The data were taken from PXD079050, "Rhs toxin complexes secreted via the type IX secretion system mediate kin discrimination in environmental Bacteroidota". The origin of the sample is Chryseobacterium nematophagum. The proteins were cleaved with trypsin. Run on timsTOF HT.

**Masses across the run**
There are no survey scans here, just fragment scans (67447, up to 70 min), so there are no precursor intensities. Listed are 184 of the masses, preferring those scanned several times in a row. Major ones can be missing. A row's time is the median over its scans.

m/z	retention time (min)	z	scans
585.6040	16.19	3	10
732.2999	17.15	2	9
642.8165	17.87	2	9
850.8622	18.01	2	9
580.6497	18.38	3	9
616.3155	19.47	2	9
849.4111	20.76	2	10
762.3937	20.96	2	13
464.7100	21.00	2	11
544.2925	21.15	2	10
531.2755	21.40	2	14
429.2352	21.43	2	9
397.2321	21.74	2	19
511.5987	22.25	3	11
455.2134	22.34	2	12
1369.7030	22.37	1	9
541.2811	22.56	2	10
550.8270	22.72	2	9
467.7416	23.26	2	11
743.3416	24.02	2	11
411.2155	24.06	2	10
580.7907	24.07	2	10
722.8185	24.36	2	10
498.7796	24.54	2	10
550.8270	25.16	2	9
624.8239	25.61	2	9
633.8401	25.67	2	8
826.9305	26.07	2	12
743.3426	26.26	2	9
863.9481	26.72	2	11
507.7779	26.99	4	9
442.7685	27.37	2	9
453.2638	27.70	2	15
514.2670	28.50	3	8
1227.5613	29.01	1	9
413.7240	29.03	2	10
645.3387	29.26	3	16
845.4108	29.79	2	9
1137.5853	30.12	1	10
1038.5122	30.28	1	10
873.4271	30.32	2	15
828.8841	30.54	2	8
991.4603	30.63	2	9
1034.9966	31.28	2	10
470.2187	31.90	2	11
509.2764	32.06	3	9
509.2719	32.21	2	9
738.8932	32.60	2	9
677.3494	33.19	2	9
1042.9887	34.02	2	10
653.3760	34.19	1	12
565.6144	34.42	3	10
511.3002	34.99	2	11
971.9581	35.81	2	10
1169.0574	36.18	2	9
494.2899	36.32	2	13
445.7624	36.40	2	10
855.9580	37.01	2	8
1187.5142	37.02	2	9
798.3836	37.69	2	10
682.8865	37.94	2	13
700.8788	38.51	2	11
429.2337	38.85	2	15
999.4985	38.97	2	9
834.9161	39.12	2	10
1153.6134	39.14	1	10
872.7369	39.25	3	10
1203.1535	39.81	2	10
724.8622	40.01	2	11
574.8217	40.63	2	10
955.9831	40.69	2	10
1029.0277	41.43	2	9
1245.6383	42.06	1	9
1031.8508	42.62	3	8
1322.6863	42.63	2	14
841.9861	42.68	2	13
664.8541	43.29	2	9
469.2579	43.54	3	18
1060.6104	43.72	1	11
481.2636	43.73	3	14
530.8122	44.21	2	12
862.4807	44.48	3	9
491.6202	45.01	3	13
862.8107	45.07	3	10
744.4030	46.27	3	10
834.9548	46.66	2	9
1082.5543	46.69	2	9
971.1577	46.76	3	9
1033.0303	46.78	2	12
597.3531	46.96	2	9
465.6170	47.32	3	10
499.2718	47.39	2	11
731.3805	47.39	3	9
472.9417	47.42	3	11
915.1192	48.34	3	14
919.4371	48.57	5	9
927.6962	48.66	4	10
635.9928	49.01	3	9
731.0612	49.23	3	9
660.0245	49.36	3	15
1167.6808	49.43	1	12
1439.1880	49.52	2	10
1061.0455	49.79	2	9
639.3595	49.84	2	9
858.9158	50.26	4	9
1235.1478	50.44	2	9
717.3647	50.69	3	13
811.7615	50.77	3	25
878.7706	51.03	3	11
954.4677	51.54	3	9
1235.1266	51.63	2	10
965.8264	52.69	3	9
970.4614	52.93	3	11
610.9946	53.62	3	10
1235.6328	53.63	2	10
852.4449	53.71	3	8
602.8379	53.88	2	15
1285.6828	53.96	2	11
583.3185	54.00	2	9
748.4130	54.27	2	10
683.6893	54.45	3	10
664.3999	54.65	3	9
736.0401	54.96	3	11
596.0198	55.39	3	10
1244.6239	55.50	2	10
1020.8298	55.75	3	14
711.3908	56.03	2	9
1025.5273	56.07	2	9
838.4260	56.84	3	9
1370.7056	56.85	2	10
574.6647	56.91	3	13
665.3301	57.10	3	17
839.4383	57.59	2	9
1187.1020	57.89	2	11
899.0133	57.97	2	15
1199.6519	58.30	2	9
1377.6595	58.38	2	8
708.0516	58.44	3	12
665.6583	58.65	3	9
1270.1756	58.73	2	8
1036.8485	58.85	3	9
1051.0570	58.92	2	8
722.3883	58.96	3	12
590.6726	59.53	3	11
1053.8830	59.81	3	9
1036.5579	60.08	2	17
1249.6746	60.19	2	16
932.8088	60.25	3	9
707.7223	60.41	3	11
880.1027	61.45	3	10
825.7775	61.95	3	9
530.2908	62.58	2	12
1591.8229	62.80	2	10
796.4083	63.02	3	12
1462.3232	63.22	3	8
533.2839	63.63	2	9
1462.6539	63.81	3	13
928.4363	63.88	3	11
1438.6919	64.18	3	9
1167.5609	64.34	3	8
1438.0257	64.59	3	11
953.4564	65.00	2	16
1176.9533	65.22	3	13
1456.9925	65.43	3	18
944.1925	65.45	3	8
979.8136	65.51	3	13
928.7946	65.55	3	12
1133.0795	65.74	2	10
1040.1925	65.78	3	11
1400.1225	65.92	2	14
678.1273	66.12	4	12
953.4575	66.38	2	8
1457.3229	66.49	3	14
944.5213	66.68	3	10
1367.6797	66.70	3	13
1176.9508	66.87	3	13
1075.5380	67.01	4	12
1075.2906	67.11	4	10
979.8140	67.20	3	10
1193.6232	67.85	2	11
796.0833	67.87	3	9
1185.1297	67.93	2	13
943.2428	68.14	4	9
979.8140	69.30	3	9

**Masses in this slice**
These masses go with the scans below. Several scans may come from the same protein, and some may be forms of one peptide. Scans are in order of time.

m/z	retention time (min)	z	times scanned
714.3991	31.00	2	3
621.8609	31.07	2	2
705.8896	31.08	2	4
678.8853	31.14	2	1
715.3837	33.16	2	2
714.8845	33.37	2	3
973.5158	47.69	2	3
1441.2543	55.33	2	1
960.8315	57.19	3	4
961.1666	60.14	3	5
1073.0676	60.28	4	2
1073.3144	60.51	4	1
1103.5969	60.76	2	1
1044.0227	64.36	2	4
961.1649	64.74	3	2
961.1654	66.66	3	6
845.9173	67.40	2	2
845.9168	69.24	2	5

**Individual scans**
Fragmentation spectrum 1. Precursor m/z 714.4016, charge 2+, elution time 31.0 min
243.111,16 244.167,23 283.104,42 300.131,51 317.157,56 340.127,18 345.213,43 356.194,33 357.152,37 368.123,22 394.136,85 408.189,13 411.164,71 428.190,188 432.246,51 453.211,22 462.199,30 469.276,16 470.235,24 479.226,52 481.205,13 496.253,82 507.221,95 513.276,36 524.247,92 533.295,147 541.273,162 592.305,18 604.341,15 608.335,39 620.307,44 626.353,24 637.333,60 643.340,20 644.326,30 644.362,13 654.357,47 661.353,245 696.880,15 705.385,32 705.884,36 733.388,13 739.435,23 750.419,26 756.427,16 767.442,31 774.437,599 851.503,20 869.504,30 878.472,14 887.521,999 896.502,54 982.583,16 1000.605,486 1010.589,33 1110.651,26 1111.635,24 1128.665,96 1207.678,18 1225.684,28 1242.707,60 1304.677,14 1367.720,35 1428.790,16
Top hit: ANNQIILQTSTPK
P(correct): 99%
From: DUF4403 family protein (D1632_02545, A0A3M7LI18)
Ion assignments: internal-NQ at 243.111, y2 at 244.167, b3-NH3 at 283.104, b3 at 300.131, y3 at 345.213, internal-NQI at 356.194, internal-NNQ at 357.152, b4-NH3 at 411.164, b4 at 428.190, y4 at 432.246, internal-NQII at 469.276, internal-NNQI at 470.235, a5 at 513.276, b5-NH3 at 524.247, y5 at 533.295, b5 at 541.273, b6-NH3 at 637.333, y6-H2O at 643.340, y6-NH3 at 644.326, b6 at 654.357, y6 at 661.353, p-H2O(2+) at 705.385, p-NH3(2+) at 705.884, b7-NH3 at 750.419, y7-H2O at 756.427, b7 at 767.442, y7 at 774.437, y8-H2O at 869.504, b8-NH3 at 878.472, y8 at 887.521, y9 at 1000.605, y10-H2O at 1110.651, y10-NH3 at 1111.635, y10 at 1128.665, y11-NH3 at 1225.684, y11 at 1242.707

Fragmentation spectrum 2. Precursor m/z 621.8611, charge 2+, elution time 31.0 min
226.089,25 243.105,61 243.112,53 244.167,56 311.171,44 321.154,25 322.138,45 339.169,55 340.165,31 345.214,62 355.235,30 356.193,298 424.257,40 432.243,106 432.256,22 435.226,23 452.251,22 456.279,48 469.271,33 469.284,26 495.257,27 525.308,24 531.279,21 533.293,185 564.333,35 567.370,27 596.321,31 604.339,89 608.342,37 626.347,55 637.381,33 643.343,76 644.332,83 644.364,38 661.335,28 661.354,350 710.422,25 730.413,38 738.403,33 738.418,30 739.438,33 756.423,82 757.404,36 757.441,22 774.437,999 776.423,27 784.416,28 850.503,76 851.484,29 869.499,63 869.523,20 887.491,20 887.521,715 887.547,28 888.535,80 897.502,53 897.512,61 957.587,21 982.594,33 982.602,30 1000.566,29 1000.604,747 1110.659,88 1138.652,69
Compared with scan 1, the neutral mass is about 185.08 Da lighter. Shared peaks include that scan's y2, y3, y4, y5, y6, y7, y8 and y9. Moved by the same mass: scan 1's b4 to 243.112 (b2 here), b5 to 356.193 (b3 here), b6 to 469.271 (b4 here).
Top hit: NQIILQTSTPK
P(correct): 99%
From: DUF4403 family protein (D1632_02545, A0A3M7LI18)
Ion assignments: b2 at 243.112, y2 at 244.167, b3-NH3 at 339.169, y3 at 345.214, internal-QII at 355.235, b3 at 356.193, y4 at 432.243, b4-NH3 at 452.251, internal-ILQT at 456.279, b4 at 469.271, y5 at 533.293, y6-H2O at 643.343, y6-NH3 at 644.332, y6 at 661.354, b6 at 710.422, y7-H2O at 756.423, y7-NH3 at 757.404, y7 at 774.437, y8-H2O at 869.499, y8 at 887.521, y9-H2O at 982.594, y9 at 1000.604, y10-H2O at 1110.659

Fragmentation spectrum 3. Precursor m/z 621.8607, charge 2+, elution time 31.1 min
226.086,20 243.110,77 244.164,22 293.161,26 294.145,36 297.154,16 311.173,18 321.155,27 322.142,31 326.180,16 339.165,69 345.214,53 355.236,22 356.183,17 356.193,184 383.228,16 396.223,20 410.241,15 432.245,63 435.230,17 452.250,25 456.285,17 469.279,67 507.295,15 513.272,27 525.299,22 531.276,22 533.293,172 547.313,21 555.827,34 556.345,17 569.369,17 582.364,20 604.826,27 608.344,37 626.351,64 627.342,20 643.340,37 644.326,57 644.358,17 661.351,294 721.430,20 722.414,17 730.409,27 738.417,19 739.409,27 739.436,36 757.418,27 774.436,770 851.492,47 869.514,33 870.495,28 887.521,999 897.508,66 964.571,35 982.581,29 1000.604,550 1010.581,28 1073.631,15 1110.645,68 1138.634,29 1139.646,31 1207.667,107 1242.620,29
The same precursor as scan 2 and at about the same time. Shared peaks include scan 2's y2, y3, y4, y5, y6, y7, y8 and y9.
Top hit: NQIILQTSTPK
P(correct): 99%
From: DUF4403 family protein (D1632_02545, A0A3M7LI18)
Ion assignments: b2-NH3 at 226.086, b2 at 243.110, y2 at 244.164, b3-NH3 at 339.165, y3 at 345.214, internal-QII at 355.236, b3 at 356.193, y4 at 432.245, b4-NH3 at 452.250, internal-ILQT at 456.285, b4 at 469.279, y5 at 533.293, y10-H2O(2+) at 555.827, b5 at 582.364, y6-H2O at 643.340, y6-NH3 at 644.326, y6 at 661.351, y7-NH3 at 757.418, y7 at 774.436, y8-H2O at 869.514, y8-NH3 at 870.495, y8 at 887.521, y9-H2O at 982.581, y9 at 1000.604, y10-H2O at 1110.645

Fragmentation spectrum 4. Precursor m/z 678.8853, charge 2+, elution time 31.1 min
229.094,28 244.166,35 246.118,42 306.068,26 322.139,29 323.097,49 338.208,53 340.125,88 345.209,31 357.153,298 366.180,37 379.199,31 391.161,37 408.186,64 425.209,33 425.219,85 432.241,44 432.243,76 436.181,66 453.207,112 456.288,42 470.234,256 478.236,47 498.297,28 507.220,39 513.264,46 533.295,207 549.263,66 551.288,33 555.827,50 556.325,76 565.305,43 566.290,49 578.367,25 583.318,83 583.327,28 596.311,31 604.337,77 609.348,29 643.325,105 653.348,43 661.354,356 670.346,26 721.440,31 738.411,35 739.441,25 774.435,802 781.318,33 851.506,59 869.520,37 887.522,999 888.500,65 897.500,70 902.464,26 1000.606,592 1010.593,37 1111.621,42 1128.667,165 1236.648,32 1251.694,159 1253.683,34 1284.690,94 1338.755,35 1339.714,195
Compared with scan 1, this peptide measures about 71.03 Da lighter. Recurring here: scan 1's y2, y4, y5, y6, y7, y8, y9 and y10. Moved by the same mass: that scan's b3 to 229.094 (b2 here), b4 to 357.153 (b3 here), b5 to 470.234 (b4 here), b6 to 583.318 (b5 here).
Top hit: NNQIILQTSTPK
P(correct): 99%
From: DUF4403 family protein (D1632_02545, A0A3M7LI18)
Ion assignments: b2 at 229.094, y2 at 244.166, b3-NH3 at 340.125, b3 at 357.153, y4 at 432.243, b4-NH3 at 453.207, b4 at 470.234, y5 at 533.295, y10-H2O(2+) at 555.827, y10-NH3(2+) at 556.325, b5-H2O at 565.305, b5-NH3 at 566.290, b5 at 583.318, y6 at 661.354, y7 at 774.435, y8-H2O at 869.520, y8 at 887.522, y9 at 1000.606, y10 at 1128.667

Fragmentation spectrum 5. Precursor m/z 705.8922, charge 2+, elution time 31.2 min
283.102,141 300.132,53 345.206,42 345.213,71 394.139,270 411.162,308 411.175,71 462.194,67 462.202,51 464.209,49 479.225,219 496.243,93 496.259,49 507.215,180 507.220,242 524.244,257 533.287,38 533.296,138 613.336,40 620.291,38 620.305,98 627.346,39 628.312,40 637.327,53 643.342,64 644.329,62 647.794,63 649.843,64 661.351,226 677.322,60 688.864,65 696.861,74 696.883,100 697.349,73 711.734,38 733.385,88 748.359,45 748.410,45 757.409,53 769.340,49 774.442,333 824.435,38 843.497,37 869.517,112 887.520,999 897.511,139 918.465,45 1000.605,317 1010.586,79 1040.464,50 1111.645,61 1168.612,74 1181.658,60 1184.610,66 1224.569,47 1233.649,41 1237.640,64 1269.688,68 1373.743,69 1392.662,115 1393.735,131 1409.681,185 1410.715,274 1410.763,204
Top hit: ANNQ(-17.03)IILQTSTPK
P(correct): 25%
Other contenders: ANN(-17.03)QIILQTSTPK, probability 10%; AN(-17.03)NQIILQTSTPK, probability 5%
Same sequence; the site is what is uncertain.
From: DUF4403 family protein (D1632_02545, A0A3M7LI18), if the peptide is right
Ion assignments (top candidate): b3-NH3 at 283.102, b3 at 300.132, y3 at 345.213, b4-NH3 at 394.139, b4 at 411.162, b5-NH3 at 507.220, b5 at 524.244, y5 at 533.296, y11(2+) at 613.336, b6-NH3 at 620.305, b6 at 637.327, y6-H2O at 643.342, y6-NH3 at 644.329, y6 at 661.351, p-H2O(2+) at 696.883, b7-NH3 at 733.385, y7-NH3 at 757.409, y7 at 774.442, y8-H2O at 869.517, y8 at 887.520, y9 at 1000.605, y10 at 1111.645, p at 1410.763

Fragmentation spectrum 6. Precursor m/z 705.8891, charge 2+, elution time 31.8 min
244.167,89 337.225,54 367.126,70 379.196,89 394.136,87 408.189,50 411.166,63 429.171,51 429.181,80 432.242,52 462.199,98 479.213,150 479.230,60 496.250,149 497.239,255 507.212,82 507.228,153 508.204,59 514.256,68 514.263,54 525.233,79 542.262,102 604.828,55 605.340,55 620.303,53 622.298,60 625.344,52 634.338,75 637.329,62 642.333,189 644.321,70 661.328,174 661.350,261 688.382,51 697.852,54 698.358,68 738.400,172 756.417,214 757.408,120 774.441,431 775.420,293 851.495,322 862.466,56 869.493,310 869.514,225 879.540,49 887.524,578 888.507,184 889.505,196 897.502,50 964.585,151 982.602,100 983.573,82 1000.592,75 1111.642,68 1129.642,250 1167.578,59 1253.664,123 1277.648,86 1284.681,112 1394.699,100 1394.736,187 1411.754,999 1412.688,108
Top hit: AN(-17.03)NQIILQTSTPK
P(correct): 30%
Other contenders: ANN(-17.03)QIILQTSTPK, probability 30%; ANNQ(-17.03)IILQTSTPK, probability 15%
Same sequence; the site is what is uncertain.
From: DUF4403 family protein (D1632_02545, A0A3M7LI18), if the peptide is right
Ion assignments (top candidate): y2 at 244.167, b4-NH3 at 394.136, b4 at 411.166, y4 at 432.242, b5-NH3 at 507.228, b6-NH3 at 620.303, b6 at 637.329, y6-NH3 at 644.321, y6 at 661.350, y7-H2O at 756.417, y7-NH3 at 757.408, y7 at 774.441, y8-H2O at 869.514, y8 at 887.524, y9-H2O at 982.602, y9-NH3 at 983.573, y9 at 1000.592, y10-NH3 at 1111.642, b11 at 1167.578

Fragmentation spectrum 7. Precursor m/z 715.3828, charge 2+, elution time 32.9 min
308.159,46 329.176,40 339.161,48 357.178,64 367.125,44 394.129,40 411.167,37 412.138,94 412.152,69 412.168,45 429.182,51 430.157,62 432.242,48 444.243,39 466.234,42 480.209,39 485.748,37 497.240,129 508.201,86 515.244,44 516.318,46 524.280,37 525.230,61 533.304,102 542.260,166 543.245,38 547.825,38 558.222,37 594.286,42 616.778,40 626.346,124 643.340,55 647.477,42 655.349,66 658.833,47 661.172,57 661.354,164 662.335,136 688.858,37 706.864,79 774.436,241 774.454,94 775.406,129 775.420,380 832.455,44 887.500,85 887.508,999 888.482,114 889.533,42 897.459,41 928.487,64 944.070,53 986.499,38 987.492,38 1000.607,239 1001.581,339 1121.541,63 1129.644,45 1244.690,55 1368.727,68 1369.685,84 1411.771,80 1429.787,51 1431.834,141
Relative to scan 1, the neutral mass is about 1.96 Da heavier. The peaks in common include scan 1's y4, y6, y7, y8 and y9. Moved by the same mass: scan 1's b4 to 430.157, b5 to 543.245, y11 to 1244.690.
Top hit: ANN(+0.98)Q(+0.98)IILQTSTPK
P(correct): 60%
Other contenders: AN(+0.98)NQ(+0.98)IILQTSTPK, probability 25%
Same sequence; the site is what is uncertain.
From: DUF4403 family protein (D1632_02545, A0A3M7LI18)
Ion assignments (top candidate): b4-H2O at 412.152, b4 at 430.157, y4 at 432.242, a5 at 515.244, b5-H2O at 525.230, b5 at 543.245, y6-H2O at 643.340, y6 at 661.354, p-NH3(2+) at 706.864, y7 at 774.436, y8 at 887.508, b8 at 897.459, y9 at 1000.607, y10 at 1129.644, y11 at 1244.690

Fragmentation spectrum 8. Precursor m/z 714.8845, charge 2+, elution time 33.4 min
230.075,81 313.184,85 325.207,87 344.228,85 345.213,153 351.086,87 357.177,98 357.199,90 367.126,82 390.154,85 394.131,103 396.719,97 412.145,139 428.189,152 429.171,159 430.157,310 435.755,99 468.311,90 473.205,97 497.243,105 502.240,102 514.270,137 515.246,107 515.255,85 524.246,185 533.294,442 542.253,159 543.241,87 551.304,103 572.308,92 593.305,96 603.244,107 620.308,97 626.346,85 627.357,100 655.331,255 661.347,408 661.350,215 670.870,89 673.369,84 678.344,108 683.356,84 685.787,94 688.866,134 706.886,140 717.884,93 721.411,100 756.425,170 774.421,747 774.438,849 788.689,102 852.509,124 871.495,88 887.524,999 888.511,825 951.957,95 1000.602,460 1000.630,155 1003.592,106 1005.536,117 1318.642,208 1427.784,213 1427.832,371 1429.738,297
Relative to scan 1, this peptide measures about 0.97 Da heavier. Shared peaks include scan 1's y3, y5, y6, y7, y8 and y9. Shifted by that mass: scan 1's b6 to 655.331.
Top hit: AN(+0.98)NQIILQTSTPK
P(correct): 60%
Other contenders: ANNQ(+0.98)IILQTSTPK, probability 25%; ANN(+0.98)QIILQTSTPK, probability 15%
Same sequence; the site is what is uncertain.
From: DUF4403 family protein (D1632_02545, A0A3M7LI18)
Ion assignments (top candidate): y3 at 345.213, b4-NH3 at 412.145, b4 at 429.171, y8-NH3(2+) at 435.755, b5-H2O at 524.246, y5 at 533.294, b5 at 542.253, b6 at 655.331, y6 at 661.350, y7-H2O at 756.425, y7 at 774.438, y8 at 887.524, y9 at 1000.602

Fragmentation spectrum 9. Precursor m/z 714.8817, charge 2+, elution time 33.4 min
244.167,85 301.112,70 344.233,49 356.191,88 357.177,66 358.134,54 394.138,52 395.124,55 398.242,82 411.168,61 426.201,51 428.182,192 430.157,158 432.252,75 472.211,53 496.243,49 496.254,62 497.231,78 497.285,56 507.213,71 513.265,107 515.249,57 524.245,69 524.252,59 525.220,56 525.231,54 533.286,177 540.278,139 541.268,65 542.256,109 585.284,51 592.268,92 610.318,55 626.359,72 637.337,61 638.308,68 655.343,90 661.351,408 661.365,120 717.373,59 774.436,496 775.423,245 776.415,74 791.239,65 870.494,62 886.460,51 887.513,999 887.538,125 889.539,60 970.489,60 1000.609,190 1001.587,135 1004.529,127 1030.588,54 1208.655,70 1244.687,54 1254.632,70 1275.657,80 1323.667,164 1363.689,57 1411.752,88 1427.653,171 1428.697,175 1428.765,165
Top hit: ANN(+0.98)QIILQTSTPK
P(correct): 40%
Other contenders: AN(+0.98)NQIILQTSTPK, probability 40%
Same sequence; the site is what is uncertain.
From: DUF4403 family protein (D1632_02545, A0A3M7LI18)
Ion assignments (top candidate): y2 at 244.167, b3 at 301.112, internal-N(+0.98)QI at 357.177, internal-NN(+0.98)Q at 358.134, b4-H2O at 411.168, y4 at 432.252, b5-H2O at 524.245, b5-NH3 at 525.231, y5 at 533.286, b5 at 542.256, b6-H2O at 637.337, b6-NH3 at 638.308, b6 at 655.343, y6 at 661.351, y7 at 774.436, y8-NH3 at 870.494, y8 at 887.513, y9 at 1000.609, p at 1428.765

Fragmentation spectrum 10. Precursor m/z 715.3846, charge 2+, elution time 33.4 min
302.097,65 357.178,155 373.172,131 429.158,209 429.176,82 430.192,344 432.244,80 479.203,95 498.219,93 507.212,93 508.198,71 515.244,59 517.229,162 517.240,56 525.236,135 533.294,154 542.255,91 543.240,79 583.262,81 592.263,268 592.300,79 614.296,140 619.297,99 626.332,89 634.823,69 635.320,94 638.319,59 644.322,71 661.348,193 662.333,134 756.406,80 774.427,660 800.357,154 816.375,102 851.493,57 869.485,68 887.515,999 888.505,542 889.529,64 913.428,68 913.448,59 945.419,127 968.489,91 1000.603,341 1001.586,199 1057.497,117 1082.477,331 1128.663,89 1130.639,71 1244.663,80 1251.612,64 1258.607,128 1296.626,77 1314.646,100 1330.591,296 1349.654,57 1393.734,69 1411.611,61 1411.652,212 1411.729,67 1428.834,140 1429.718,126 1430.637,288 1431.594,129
Against scan 1, this peptide measures about 1.97 Da heavier. The peaks in common include scan 1's y4, y5, y6, y7, y8, y9 and y10. Shifted by that mass: that scan's b3 to 302.097, b5 to 543.240.
Top hit: AN(+0.98)N(+0.98)QIILQTSTPK
P(correct): 70%
Other contenders: AN(+0.98)NQIILQTSTPK picked at isotope +1, probability 10%; ANN(+0.98)QIILQTSTPK picked at isotope +1, probability 10%
The 1 Da shift has two readings: isotope or deamidation.
From: DUF4403 family protein (D1632_02545, A0A3M7LI18)
Ion assignments (top candidate): b3 at 302.097, internal-N(+0.98)QI at 357.178, y4 at 432.244, a5 at 515.244, b5-H2O at 525.236, y5 at 533.294, b5 at 543.240, b6-H2O at 638.319, y6-NH3 at 644.322, y6 at 661.348, y7 at 774.427, y8 at 887.515, y9 at 1000.603, y10 at 1128.663

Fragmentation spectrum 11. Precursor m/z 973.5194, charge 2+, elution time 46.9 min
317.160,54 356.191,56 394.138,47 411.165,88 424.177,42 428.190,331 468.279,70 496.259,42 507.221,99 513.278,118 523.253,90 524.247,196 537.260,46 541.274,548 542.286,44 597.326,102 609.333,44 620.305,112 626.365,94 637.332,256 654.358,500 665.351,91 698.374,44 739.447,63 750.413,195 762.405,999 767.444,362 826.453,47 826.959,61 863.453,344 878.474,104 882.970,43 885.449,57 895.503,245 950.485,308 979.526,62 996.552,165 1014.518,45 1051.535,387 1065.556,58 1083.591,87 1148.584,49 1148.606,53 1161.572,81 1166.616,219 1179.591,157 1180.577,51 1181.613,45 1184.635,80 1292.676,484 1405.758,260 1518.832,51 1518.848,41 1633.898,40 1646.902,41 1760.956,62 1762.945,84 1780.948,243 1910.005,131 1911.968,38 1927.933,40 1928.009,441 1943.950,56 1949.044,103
Relative to scan 1, the neutral mass is about 518.24 Da heavier. Shared peaks include scan 1's b4, b5, b6 and b7. Moved by the same mass: scan 1's y2 to 762.405 (y6 here), y3 to 863.453 (y7 here), y4 to 950.485 (y8 here), y5 to 1051.535 (y9 here), y6 to 1179.591 (y10 here).
Top hit: ANNQIILQTSTPKLEEF
P(correct): 99%
From: DUF4403 family protein (D1632_02545, A0A3M7LI18)
Ion assignments: internal-NQI at 356.191, b4-NH3 at 411.165, y3 at 424.177, b4 at 428.190, internal-PKLE at 468.279, a5 at 513.278, b5-NH3 at 524.247, y4 at 537.260, b5 at 541.274, internal-PKLEE at 597.326, a6 at 626.365, b6-NH3 at 637.332, b6 at 654.358, y5 at 665.351, a7 at 739.447, b7-NH3 at 750.413, y6 at 762.405, b7 at 767.444, b15(2+) at 826.453, b15(2+) M+1 at 826.959, y7 at 863.453, b8-NH3 at 878.474, b8 at 895.503, y8 at 950.485, b9-NH3 at 979.526, b9 at 996.552, y9 at 1051.535, b10 at 1083.591, y10-H2O at 1161.572, b11-H2O at 1166.616, y10 at 1179.591, b11 at 1184.635, y11 at 1292.676, y12 at 1405.758, y13 at 1518.848, b15-H2O at 1633.898, y14 at 1646.902, y15 at 1760.956, b16-H2O at 1762.945, b16 at 1780.948

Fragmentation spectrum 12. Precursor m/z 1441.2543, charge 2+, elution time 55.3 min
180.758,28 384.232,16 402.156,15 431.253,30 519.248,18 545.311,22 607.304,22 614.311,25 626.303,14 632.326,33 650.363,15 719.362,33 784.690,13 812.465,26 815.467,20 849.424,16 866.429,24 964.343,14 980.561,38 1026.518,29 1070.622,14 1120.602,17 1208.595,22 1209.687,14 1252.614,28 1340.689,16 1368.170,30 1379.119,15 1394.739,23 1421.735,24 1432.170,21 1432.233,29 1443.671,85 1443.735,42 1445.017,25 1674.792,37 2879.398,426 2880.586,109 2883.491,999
Top hit: LEEFIFSGTISGIYDPNGKAPVNINGK picked at isotope +1
P(correct): 65%
Other contenders: LEEFIFSGTISGIYDPN(+0.98)GKAPVNINGK, probability 20%
The 1 Da shift has two readings: isotope or deamidation.
From: DUF4403 family protein (D1632_02545, A0A3M7LI18)
Ion assignments (top candidate): y4 at 431.253, b4 at 519.248, y5 at 545.311, b5-H2O at 614.311, b5 at 632.326, y8 at 812.465, b7 at 866.429, y10-NH3 at 980.561, b19-NH3(2+) at 1026.518, b13 at 1394.739, p-NH3(2+) at 1432.233

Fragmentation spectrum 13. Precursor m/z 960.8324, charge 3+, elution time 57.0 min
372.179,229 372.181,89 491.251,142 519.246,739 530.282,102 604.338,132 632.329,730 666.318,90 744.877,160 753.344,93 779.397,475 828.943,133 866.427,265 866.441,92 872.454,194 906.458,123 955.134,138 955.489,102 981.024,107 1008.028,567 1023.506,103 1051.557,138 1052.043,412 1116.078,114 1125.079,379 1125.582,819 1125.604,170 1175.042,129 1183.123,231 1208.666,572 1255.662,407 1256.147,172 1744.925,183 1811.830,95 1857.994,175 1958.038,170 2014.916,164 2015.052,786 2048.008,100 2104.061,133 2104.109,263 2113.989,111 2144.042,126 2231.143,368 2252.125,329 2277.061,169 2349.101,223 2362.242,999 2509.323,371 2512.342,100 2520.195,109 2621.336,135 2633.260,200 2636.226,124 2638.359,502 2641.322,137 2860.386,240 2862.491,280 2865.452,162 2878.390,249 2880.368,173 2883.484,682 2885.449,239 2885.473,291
Top hit: LEEFIFSGTISGIYDPNGKAPVNINGK
P(correct): 90%
From: DUF4403 family protein (D1632_02545, A0A3M7LI18)
Ion assignments: b3 at 372.179, a4 at 491.251, b4 at 519.246, a5 at 604.338, b5 at 632.329, b6 at 779.397, y16(2+) at 828.943, b7 at 866.427, y17(2+) at 872.454, y20(2+) at 1008.028, y21(2+) at 1051.557, y22-H2O(2+) at 1116.078, y22(2+) at 1125.079, y22(2+) M+1 at 1125.582, y12 at 1208.666, y19 at 1958.038, y20 at 2015.052, y22-H2O at 2231.143, y23 at 2362.242, y24 at 2509.323, y25-NH3 at 2621.336, y25 at 2638.359

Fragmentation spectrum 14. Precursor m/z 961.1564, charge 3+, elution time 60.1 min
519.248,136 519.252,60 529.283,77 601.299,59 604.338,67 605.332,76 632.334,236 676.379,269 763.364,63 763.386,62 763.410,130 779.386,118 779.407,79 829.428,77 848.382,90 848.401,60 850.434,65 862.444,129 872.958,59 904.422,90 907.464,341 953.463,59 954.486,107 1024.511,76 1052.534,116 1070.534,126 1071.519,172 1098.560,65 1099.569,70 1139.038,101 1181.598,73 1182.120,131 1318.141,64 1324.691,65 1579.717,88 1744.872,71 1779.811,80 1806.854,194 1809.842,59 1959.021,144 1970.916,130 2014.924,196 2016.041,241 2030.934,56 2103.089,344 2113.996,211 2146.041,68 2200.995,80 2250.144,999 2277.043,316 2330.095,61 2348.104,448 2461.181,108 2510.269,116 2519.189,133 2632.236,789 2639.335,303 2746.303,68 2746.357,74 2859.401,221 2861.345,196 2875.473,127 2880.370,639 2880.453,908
Compared with scan 13, this peptide measures about 0.97 Da heavier. The peaks in common include scan 13's b4, b5 and b6. Shifted by that mass, divided by the ion's charge: scan 13's y16(2+) to 829.428, y17(2+) to 872.958, y19 to 1959.021, y20 to 2016.041, y24 to 2510.269.
Top hit: LEEFIFSGTISGIYDPNGKAPVNIN(+0.98)GK
P(correct): 70%
Other contenders: LEEFIFSGTISGIYDPN(+0.98)GKAPVNINGK, probability 15%; LEEFIFSGTISGIYDPNGKAPVN(+0.98)INGK, probability 15%
Same sequence; the site is what is uncertain.
From: DUF4403 family protein (D1632_02545, A0A3M7LI18)
Ion assignments (top candidate): b4 at 519.248, a5 at 604.338, y12(2+) at 605.332, b5 at 632.334, b6 at 779.407, y16(2+) at 829.428, y17(2+) at 872.958, b9 at 1024.511, b20(2+) at 1070.534, y23(2+) at 1182.120, y13 at 1324.691, y17 at 1744.872, y19 at 1959.021, y20 at 2016.041, y21 at 2103.089, y22 at 2250.144, y24 at 2510.269, y25 at 2639.335

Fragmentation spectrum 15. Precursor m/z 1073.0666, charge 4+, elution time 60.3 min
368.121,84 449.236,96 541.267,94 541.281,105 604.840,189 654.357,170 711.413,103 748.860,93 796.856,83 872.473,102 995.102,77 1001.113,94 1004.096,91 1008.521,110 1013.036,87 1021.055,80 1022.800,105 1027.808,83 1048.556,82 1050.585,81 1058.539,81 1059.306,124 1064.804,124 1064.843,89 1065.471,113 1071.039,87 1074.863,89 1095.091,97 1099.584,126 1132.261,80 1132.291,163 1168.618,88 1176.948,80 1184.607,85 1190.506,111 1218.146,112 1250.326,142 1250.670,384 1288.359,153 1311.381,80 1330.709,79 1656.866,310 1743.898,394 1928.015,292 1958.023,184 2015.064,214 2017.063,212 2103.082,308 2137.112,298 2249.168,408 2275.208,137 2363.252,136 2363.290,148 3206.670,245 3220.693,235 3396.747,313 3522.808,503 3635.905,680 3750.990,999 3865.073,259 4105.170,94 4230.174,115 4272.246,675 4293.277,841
Compared with scan 13, this peptide measures about 1408.76 Da heavier. Shared peaks include scan 13's y19 and y20. Moved by the same mass: that scan's b4 to 1928.015 (b17 here), b7 to 2275.208 (b20 here).
Top hit: ANNQIILQTSTPKLEEFIFSGTISGIYDPNGKAPVNINGK
P(correct): 90%
From: DUF4403 family protein (D1632_02545, A0A3M7LI18)
Ion assignments: b5 at 541.267, y12(2+) at 604.840, b6 at 654.357, b18(2+) at 1021.055, y32(3+) at 1132.261, b11 at 1184.607, y35(3+) at 1250.326, y35(3+) M+1 at 1250.670, y37(3+) at 1330.709, y16 at 1656.866, y17 at 1743.898, b17 at 1928.015, y19 at 1958.023, y20 at 2015.064, y22 at 2249.168, b20 at 2275.208, y30 at 3206.670, y33 at 3522.808, y34 at 3635.905

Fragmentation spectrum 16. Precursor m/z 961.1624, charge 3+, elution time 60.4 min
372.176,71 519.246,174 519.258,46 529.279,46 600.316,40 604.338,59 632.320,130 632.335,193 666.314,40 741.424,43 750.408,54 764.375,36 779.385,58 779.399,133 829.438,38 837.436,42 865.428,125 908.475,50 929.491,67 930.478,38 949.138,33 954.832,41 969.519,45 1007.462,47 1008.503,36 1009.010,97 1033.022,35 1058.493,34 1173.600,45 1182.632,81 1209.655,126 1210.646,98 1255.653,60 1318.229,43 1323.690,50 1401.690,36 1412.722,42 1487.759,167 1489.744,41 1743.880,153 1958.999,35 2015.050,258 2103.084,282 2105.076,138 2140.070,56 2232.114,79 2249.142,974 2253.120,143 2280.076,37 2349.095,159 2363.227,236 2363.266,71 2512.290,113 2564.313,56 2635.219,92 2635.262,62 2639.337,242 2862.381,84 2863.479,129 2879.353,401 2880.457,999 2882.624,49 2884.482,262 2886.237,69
Compared with scan 13, the neutral mass is about 0.99 Da heavier. Recurring here: scan 13's b3, b4, b5 and b6. Moved by the same mass, divided by the ion's charge: that scan's y12 to 1209.655, y16(2+) to 829.438, y19 to 1958.999, y23 to 2363.227, y25 to 2639.337.
Top hit: LEEFIFSGTISGIYDPN(+0.98)GKAPVNINGK
P(correct): 75%
From: DUF4403 family protein (D1632_02545, A0A3M7LI18), if the peptide is right
Ion assignments: b3 at 372.176, b4 at 519.246, a5 at 604.338, b5 at 632.335, y7 at 741.424, b6 at 779.399, y16(2+) at 829.438, y24(3+) at 837.436, y18(2+) at 929.491, y23-NH3(2+) at 1173.600, y12 at 1209.655, y24(2+) at 1255.653, y14 at 1487.759, y19 at 1958.999, y21 at 2103.084, y22-H2O at 2232.114, y23 at 2363.227, b24 at 2564.313, y25 at 2639.337

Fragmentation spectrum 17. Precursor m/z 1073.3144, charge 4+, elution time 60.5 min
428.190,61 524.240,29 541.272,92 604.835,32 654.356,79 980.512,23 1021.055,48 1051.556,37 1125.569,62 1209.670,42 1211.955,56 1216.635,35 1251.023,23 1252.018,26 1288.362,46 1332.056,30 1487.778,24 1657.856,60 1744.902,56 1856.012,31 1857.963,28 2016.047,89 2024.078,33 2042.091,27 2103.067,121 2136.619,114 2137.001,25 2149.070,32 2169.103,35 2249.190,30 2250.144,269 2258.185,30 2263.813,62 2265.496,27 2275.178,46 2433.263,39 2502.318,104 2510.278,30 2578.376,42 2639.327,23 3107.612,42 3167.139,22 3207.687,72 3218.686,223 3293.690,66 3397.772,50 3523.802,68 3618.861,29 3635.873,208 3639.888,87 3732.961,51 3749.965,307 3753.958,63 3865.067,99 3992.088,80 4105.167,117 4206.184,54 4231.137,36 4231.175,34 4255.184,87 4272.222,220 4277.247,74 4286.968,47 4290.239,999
Top hit: ANNQIILQTSTPKLEEFIFSGTISGIYDPNGKAPVNIN(+0.98)GK
P(correct): 35%
Other contenders: ANNQIILQTSTPKLEEFIFSGTISGIYDPN(+0.98)GKAPVNINGK, probability 35%; ANNQIILQTSTPKLEEFIFSGTISGIYDPNGKAPVN(+0.98)INGK, probability 10%
Same sequence; the site is what is uncertain.
From: DUF4403 family protein (D1632_02545, A0A3M7LI18), if the peptide is right
Ion assignments (top candidate): b4 at 428.190, b5-NH3 at 524.240, b5 at 541.272, b6 at 654.356, b18(2+) at 1021.055, y22(2+) at 1125.569, y12 at 1209.670, y36(3+) at 1288.362, y14 at 1487.778, y16 at 1657.856, y17 at 1744.902, y18 at 1857.963, y20 at 2016.047, b18-NH3 at 2024.078, y21 at 2103.067, y22 at 2250.144, b20-NH3 at 2258.185, b20 at 2275.178, b22 at 2433.263, y24 at 2510.278, y25 at 2639.327, y30 at 3207.687, y33 at 3523.802, y34-H2O at 3618.861, y35-NH3 at 3732.961, y35 at 3749.965, y38 at 4105.167, p at 4290.239

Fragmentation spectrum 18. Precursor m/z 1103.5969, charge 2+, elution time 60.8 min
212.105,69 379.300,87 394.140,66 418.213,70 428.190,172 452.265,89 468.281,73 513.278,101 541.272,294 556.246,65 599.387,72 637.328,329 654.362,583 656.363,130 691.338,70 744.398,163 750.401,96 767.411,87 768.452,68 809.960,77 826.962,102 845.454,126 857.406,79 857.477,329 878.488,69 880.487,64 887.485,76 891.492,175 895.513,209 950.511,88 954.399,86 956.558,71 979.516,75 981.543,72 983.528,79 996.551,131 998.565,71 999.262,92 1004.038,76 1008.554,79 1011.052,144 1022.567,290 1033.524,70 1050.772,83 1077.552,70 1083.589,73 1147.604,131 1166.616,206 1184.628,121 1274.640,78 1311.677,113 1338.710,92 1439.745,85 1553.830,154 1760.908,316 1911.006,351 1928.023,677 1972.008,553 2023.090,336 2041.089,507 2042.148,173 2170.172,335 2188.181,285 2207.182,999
Compared with scan 11, the neutral mass is about 260.15 Da heavier. Recurring here: scan 11's b4, b5, b6, b8, b9, b10 and b11. Moved by the same mass: that scan's b16 to 2041.089 (b18 here), y6 to 1022.567 (y8 here), y9 to 1311.677 (y11 here), y10 to 1439.745 (y12 here).
Top hit: ANNQIILQTSTPKLEEFIF
P(correct): 99%
From: DUF4403 family protein (D1632_02545, A0A3M7LI18)
Ion assignments: b4 at 428.190, internal-PKLE at 468.281, a5 at 513.278, b5 at 541.272, b6-NH3 at 637.328, b6 at 654.362, internal-PKLEEF at 744.398, b7-NH3 at 750.401, b8-NH3 at 878.488, b8 at 895.513, b9-NH3 at 979.516, b9 at 996.551, y17(2+) at 1011.052, y8 at 1022.567, b10 at 1083.589, b11-H2O at 1166.616, b11 at 1184.628, y11 at 1311.677, y12 at 1439.745, b17-NH3 at 1911.006, b17 at 1928.023, b18-H2O at 2023.090, b18 at 2041.089

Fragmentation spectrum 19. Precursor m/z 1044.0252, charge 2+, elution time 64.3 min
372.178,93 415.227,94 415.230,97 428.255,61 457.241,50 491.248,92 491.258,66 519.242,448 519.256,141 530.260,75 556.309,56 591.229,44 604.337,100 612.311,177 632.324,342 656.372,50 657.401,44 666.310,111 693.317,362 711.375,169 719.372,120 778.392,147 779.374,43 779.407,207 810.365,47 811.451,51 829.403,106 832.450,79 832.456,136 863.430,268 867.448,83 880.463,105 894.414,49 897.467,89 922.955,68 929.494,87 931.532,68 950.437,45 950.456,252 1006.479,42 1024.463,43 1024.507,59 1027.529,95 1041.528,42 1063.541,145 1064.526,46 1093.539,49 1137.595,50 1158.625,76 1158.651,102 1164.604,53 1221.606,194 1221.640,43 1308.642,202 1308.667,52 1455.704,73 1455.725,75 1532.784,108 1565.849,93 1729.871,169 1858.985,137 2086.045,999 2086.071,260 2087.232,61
Compared with scan 13, the neutral mass is about 793.44 Da lighter. Recurring here: scan 13's b3, b4, b5 and b6. Moved by the same mass: that scan's y12 to 415.230 (y4 here), y19 to 1164.604 (y11 here), y20 to 1221.606 (y12 here).
Top hit: LEEFIFSGTISGIYDPNGK
P(correct): 99%
From: DUF4403 family protein (D1632_02545, A0A3M7LI18)
Ion assignments: b3 at 372.178, y4 at 415.230, a4 at 491.248, b4 at 519.242, y5 at 530.260, a5 at 604.337, b5 at 632.324, y6 at 693.317, b6 at 779.407, y8 at 863.430, y17(2+) at 922.955, y9 at 950.456, b9-H2O at 1006.479, b9 at 1024.507, y10 at 1063.541, b10 at 1137.595, y11 at 1164.604, y12 at 1221.606, y13 at 1308.642, y14 at 1455.704

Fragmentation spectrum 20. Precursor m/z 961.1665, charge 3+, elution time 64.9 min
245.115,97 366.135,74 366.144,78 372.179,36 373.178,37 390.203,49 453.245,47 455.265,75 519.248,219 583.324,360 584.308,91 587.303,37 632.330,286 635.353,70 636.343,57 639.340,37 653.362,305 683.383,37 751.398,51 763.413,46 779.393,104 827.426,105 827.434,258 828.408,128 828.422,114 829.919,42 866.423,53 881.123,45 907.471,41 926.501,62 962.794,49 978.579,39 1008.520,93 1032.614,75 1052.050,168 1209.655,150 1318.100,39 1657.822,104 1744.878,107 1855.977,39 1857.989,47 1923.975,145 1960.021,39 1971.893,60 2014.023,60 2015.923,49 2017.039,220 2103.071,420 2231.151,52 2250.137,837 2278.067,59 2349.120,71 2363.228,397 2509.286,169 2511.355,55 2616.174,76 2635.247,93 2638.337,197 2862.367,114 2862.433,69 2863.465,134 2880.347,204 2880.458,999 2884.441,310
Top hit: LEEFIFSGTISGIYDPN(+0.98)GKAPVNINGK
P(correct): 35%
Other contenders: LEEFIFSGTISGIYDPNGKAPVNIN(+0.98)GK, probability 25%; LEEFIFSGTISGIYDPNGKAPVN(+0.98)INGK, probability 10%
Same sequence; the site is what is uncertain.
From: DUF4403 family protein (D1632_02545, A0A3M7LI18), if the peptide is right
Ion assignments (top candidate): b3 at 372.179, internal-EFI at 390.203, b4 at 519.248, b5 at 632.330, a6 at 751.398, b6 at 779.393, b7 at 866.423, y20(2+) at 1008.520, y21(2+) at 1052.050, y12 at 1209.655, y16 at 1657.822, y17 at 1744.878, y18 at 1857.989, y21 at 2103.071, y22 at 2250.137, y23 at 2363.228

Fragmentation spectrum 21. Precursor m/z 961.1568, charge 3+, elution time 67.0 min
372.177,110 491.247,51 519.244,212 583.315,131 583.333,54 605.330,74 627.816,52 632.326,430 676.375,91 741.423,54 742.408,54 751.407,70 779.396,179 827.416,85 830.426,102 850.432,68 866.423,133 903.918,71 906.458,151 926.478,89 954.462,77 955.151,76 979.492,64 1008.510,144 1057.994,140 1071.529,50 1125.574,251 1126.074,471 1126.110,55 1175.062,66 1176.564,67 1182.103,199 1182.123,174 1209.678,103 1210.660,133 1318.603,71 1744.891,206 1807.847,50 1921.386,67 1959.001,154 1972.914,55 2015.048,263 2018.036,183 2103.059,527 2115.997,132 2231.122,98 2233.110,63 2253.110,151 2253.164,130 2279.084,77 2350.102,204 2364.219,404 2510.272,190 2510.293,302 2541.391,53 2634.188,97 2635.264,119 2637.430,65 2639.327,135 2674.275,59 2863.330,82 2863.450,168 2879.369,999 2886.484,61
Top hit: LEEFIFSGTISGIYDPNGKAPVNIN(+0.98)GK
P(correct): 40%
Other contenders: LEEFIFSGTISGIYDPN(+0.98)GKAPVNINGK, probability 35%; LEEFIFSGTISGIYDPNGKAPVN(+0.98)INGK, probability 10%
Same sequence; the site is what is uncertain.
From: DUF4403 family protein (D1632_02545, A0A3M7LI18)
Ion assignments (top candidate): b3 at 372.177, a4 at 491.247, b4 at 519.244, y12(2+) at 605.330, b5 at 632.326, y7 at 742.408, b6 at 779.396, b7 at 866.423, p-H2O(3+) at 955.151, y20(2+) at 1008.510, y22(2+) at 1125.574, y22(2+) M+1 at 1126.074, y23(2+) at 1182.123, y12 at 1209.678, y17 at 1744.891, y19 at 1959.001, y21 at 2103.059, y22-NH3 at 2233.110, y24 at 2510.293, y25 at 2639.327

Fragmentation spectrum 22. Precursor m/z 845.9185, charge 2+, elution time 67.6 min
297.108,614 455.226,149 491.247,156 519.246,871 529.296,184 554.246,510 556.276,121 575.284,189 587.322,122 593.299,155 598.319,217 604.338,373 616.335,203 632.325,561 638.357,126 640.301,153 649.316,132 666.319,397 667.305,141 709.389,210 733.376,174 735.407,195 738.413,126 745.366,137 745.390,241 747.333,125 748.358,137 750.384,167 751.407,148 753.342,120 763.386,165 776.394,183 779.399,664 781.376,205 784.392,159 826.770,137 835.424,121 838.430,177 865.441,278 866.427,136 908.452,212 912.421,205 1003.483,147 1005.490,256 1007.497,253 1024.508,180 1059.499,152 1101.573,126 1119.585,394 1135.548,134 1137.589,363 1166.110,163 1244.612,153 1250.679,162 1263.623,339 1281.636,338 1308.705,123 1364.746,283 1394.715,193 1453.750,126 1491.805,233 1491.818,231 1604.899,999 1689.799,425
Compared with scan 19, this peptide measures about 396.21 Da lighter. The peaks in common include scan 19's b4, b5, b6, b9 and b10. Shifted by that mass: scan 19's y6 to 297.108 (y2 here), y9 to 554.246 (y5 here), y13 to 912.421 (y9 here), y14 to 1059.499 (y10 here).
Top hit: LEEFIFSGTISGIYD
P(correct): 99%
From: DUF4403 family protein (D1632_02545, A0A3M7LI18)
Ion assignments: y2 at 297.108, a4 at 491.247, b4 at 519.246, y5 at 554.246, a5 at 604.338, b5 at 632.325, y6-H2O at 649.316, a6 at 751.407, b6 at 779.399, a7 at 838.430, b7 at 866.427, y9 at 912.421, b9 at 1024.508, y10 at 1059.499, b10-H2O at 1119.585, b10 at 1137.589, b12-H2O at 1263.623, b12 at 1281.636, b13 at 1394.715

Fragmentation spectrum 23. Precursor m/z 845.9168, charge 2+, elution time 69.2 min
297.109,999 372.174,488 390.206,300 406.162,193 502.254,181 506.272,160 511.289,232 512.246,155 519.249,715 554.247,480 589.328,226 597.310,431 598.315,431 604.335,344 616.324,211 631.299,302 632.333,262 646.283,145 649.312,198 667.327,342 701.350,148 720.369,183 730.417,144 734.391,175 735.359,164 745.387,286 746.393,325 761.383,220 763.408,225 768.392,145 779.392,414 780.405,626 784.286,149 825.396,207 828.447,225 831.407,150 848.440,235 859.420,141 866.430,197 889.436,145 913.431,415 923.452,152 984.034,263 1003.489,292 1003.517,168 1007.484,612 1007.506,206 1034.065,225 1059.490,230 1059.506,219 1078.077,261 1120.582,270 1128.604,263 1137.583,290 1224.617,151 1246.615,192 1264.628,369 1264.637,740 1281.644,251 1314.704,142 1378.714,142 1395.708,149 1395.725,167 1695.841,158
Same precursor as scan 22, but 2 min later. The peaks in common include scan 22's b5, b6, b7, b10, b12, y2, y5 and y10.
Top hit: LEEFIFSGTISGIYD
P(correct): 99%
From: DUF4403 family protein (D1632_02545, A0A3M7LI18)
Ion assignments: y2 at 297.109, b3 at 372.174, internal-EFI at 390.206, internal-EEF at 406.162, b4 at 519.249, y5 at 554.247, a5 at 604.335, b5 at 632.333, y6-H2O at 649.312, y6 at 667.327, b6-H2O at 761.383, y7 at 768.392, b6 at 779.392, y8 at 825.396, b7 at 866.430, b8 at 923.452, y10 at 1059.506, b10 at 1137.583, b11 at 1224.617, b12 at 1281.644

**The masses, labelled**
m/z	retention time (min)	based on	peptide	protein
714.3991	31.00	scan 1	ANNQIILQTSTPK	DUF4403 family protein (A0A3M7LI18)
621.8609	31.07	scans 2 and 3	NQIILQTSTPK	DUF4403 family protein (A0A3M7LI18)
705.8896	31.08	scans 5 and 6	AN(-17.03)NQIILQTSTPK (only a guess)	DUF4403 family protein (A0A3M7LI18), if the peptide is right
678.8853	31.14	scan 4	NNQIILQTSTPK	DUF4403 family protein (A0A3M7LI18)
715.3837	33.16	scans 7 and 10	AN(+0.98)N(+0.98)QIILQTSTPK (uncertain)	DUF4403 family protein (A0A3M7LI18)
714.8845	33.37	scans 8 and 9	AN(+0.98)NQIILQTSTPK (site uncertain)	DUF4403 family protein (A0A3M7LI18)
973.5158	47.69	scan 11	ANNQIILQTSTPKLEEF	DUF4403 family protein (A0A3M7LI18)
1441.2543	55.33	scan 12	LEEFIFSGTISGIYDPNGKAPVNINGK picked at isotope +1 (uncertain)	DUF4403 family protein (A0A3M7LI18)
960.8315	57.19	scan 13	LEEFIFSGTISGIYDPNGKAPVNINGK	DUF4403 family protein (A0A3M7LI18)
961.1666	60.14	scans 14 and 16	LEEFIFSGTISGIYDPN(+0.98)GKAPVNINGK (uncertain)	DUF4403 family protein (A0A3M7LI18), if the peptide is right
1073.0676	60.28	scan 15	ANNQIILQTSTPKLEEFIFSGTISGIYDPNGKAPVNINGK	DUF4403 family protein (A0A3M7LI18)
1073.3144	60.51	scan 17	ANNQIILQTSTPKLEEFIFSGTISGIYDPNGKAPVNIN(+0.98)GK (only a guess)	DUF4403 family protein (A0A3M7LI18), if the peptide is right
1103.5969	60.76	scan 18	ANNQIILQTSTPKLEEFIF	DUF4403 family protein (A0A3M7LI18)
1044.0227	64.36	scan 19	LEEFIFSGTISGIYDPNGK	DUF4403 family protein (A0A3M7LI18)
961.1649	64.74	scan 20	LEEFIFSGTISGIYDPN(+0.98)GKAPVNINGK (only a guess)	DUF4403 family protein (A0A3M7LI18), if the peptide is right
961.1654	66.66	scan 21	LEEFIFSGTISGIYDPNGKAPVNIN(+0.98)GK (site uncertain)	DUF4403 family protein (A0A3M7LI18)
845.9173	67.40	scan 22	LEEFIFSGTISGIYD	DUF4403 family protein (A0A3M7LI18)
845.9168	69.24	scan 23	LEEFIFSGTISGIYD	DUF4403 family protein (A0A3M7LI18)

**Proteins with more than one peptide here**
- Scans 1, 2, 3, 4, 7, 8, 9, 10, 11, 12, 13, 14, 15, 18, 19, 21, 22 and 23: 9 peptides of DUF4403 family protein (D1632_02545, A0A3M7LI18). These scans cover residues 127-166 of its 443 residues. Scans 5, 6, 16, 17 and 20 may belong here too.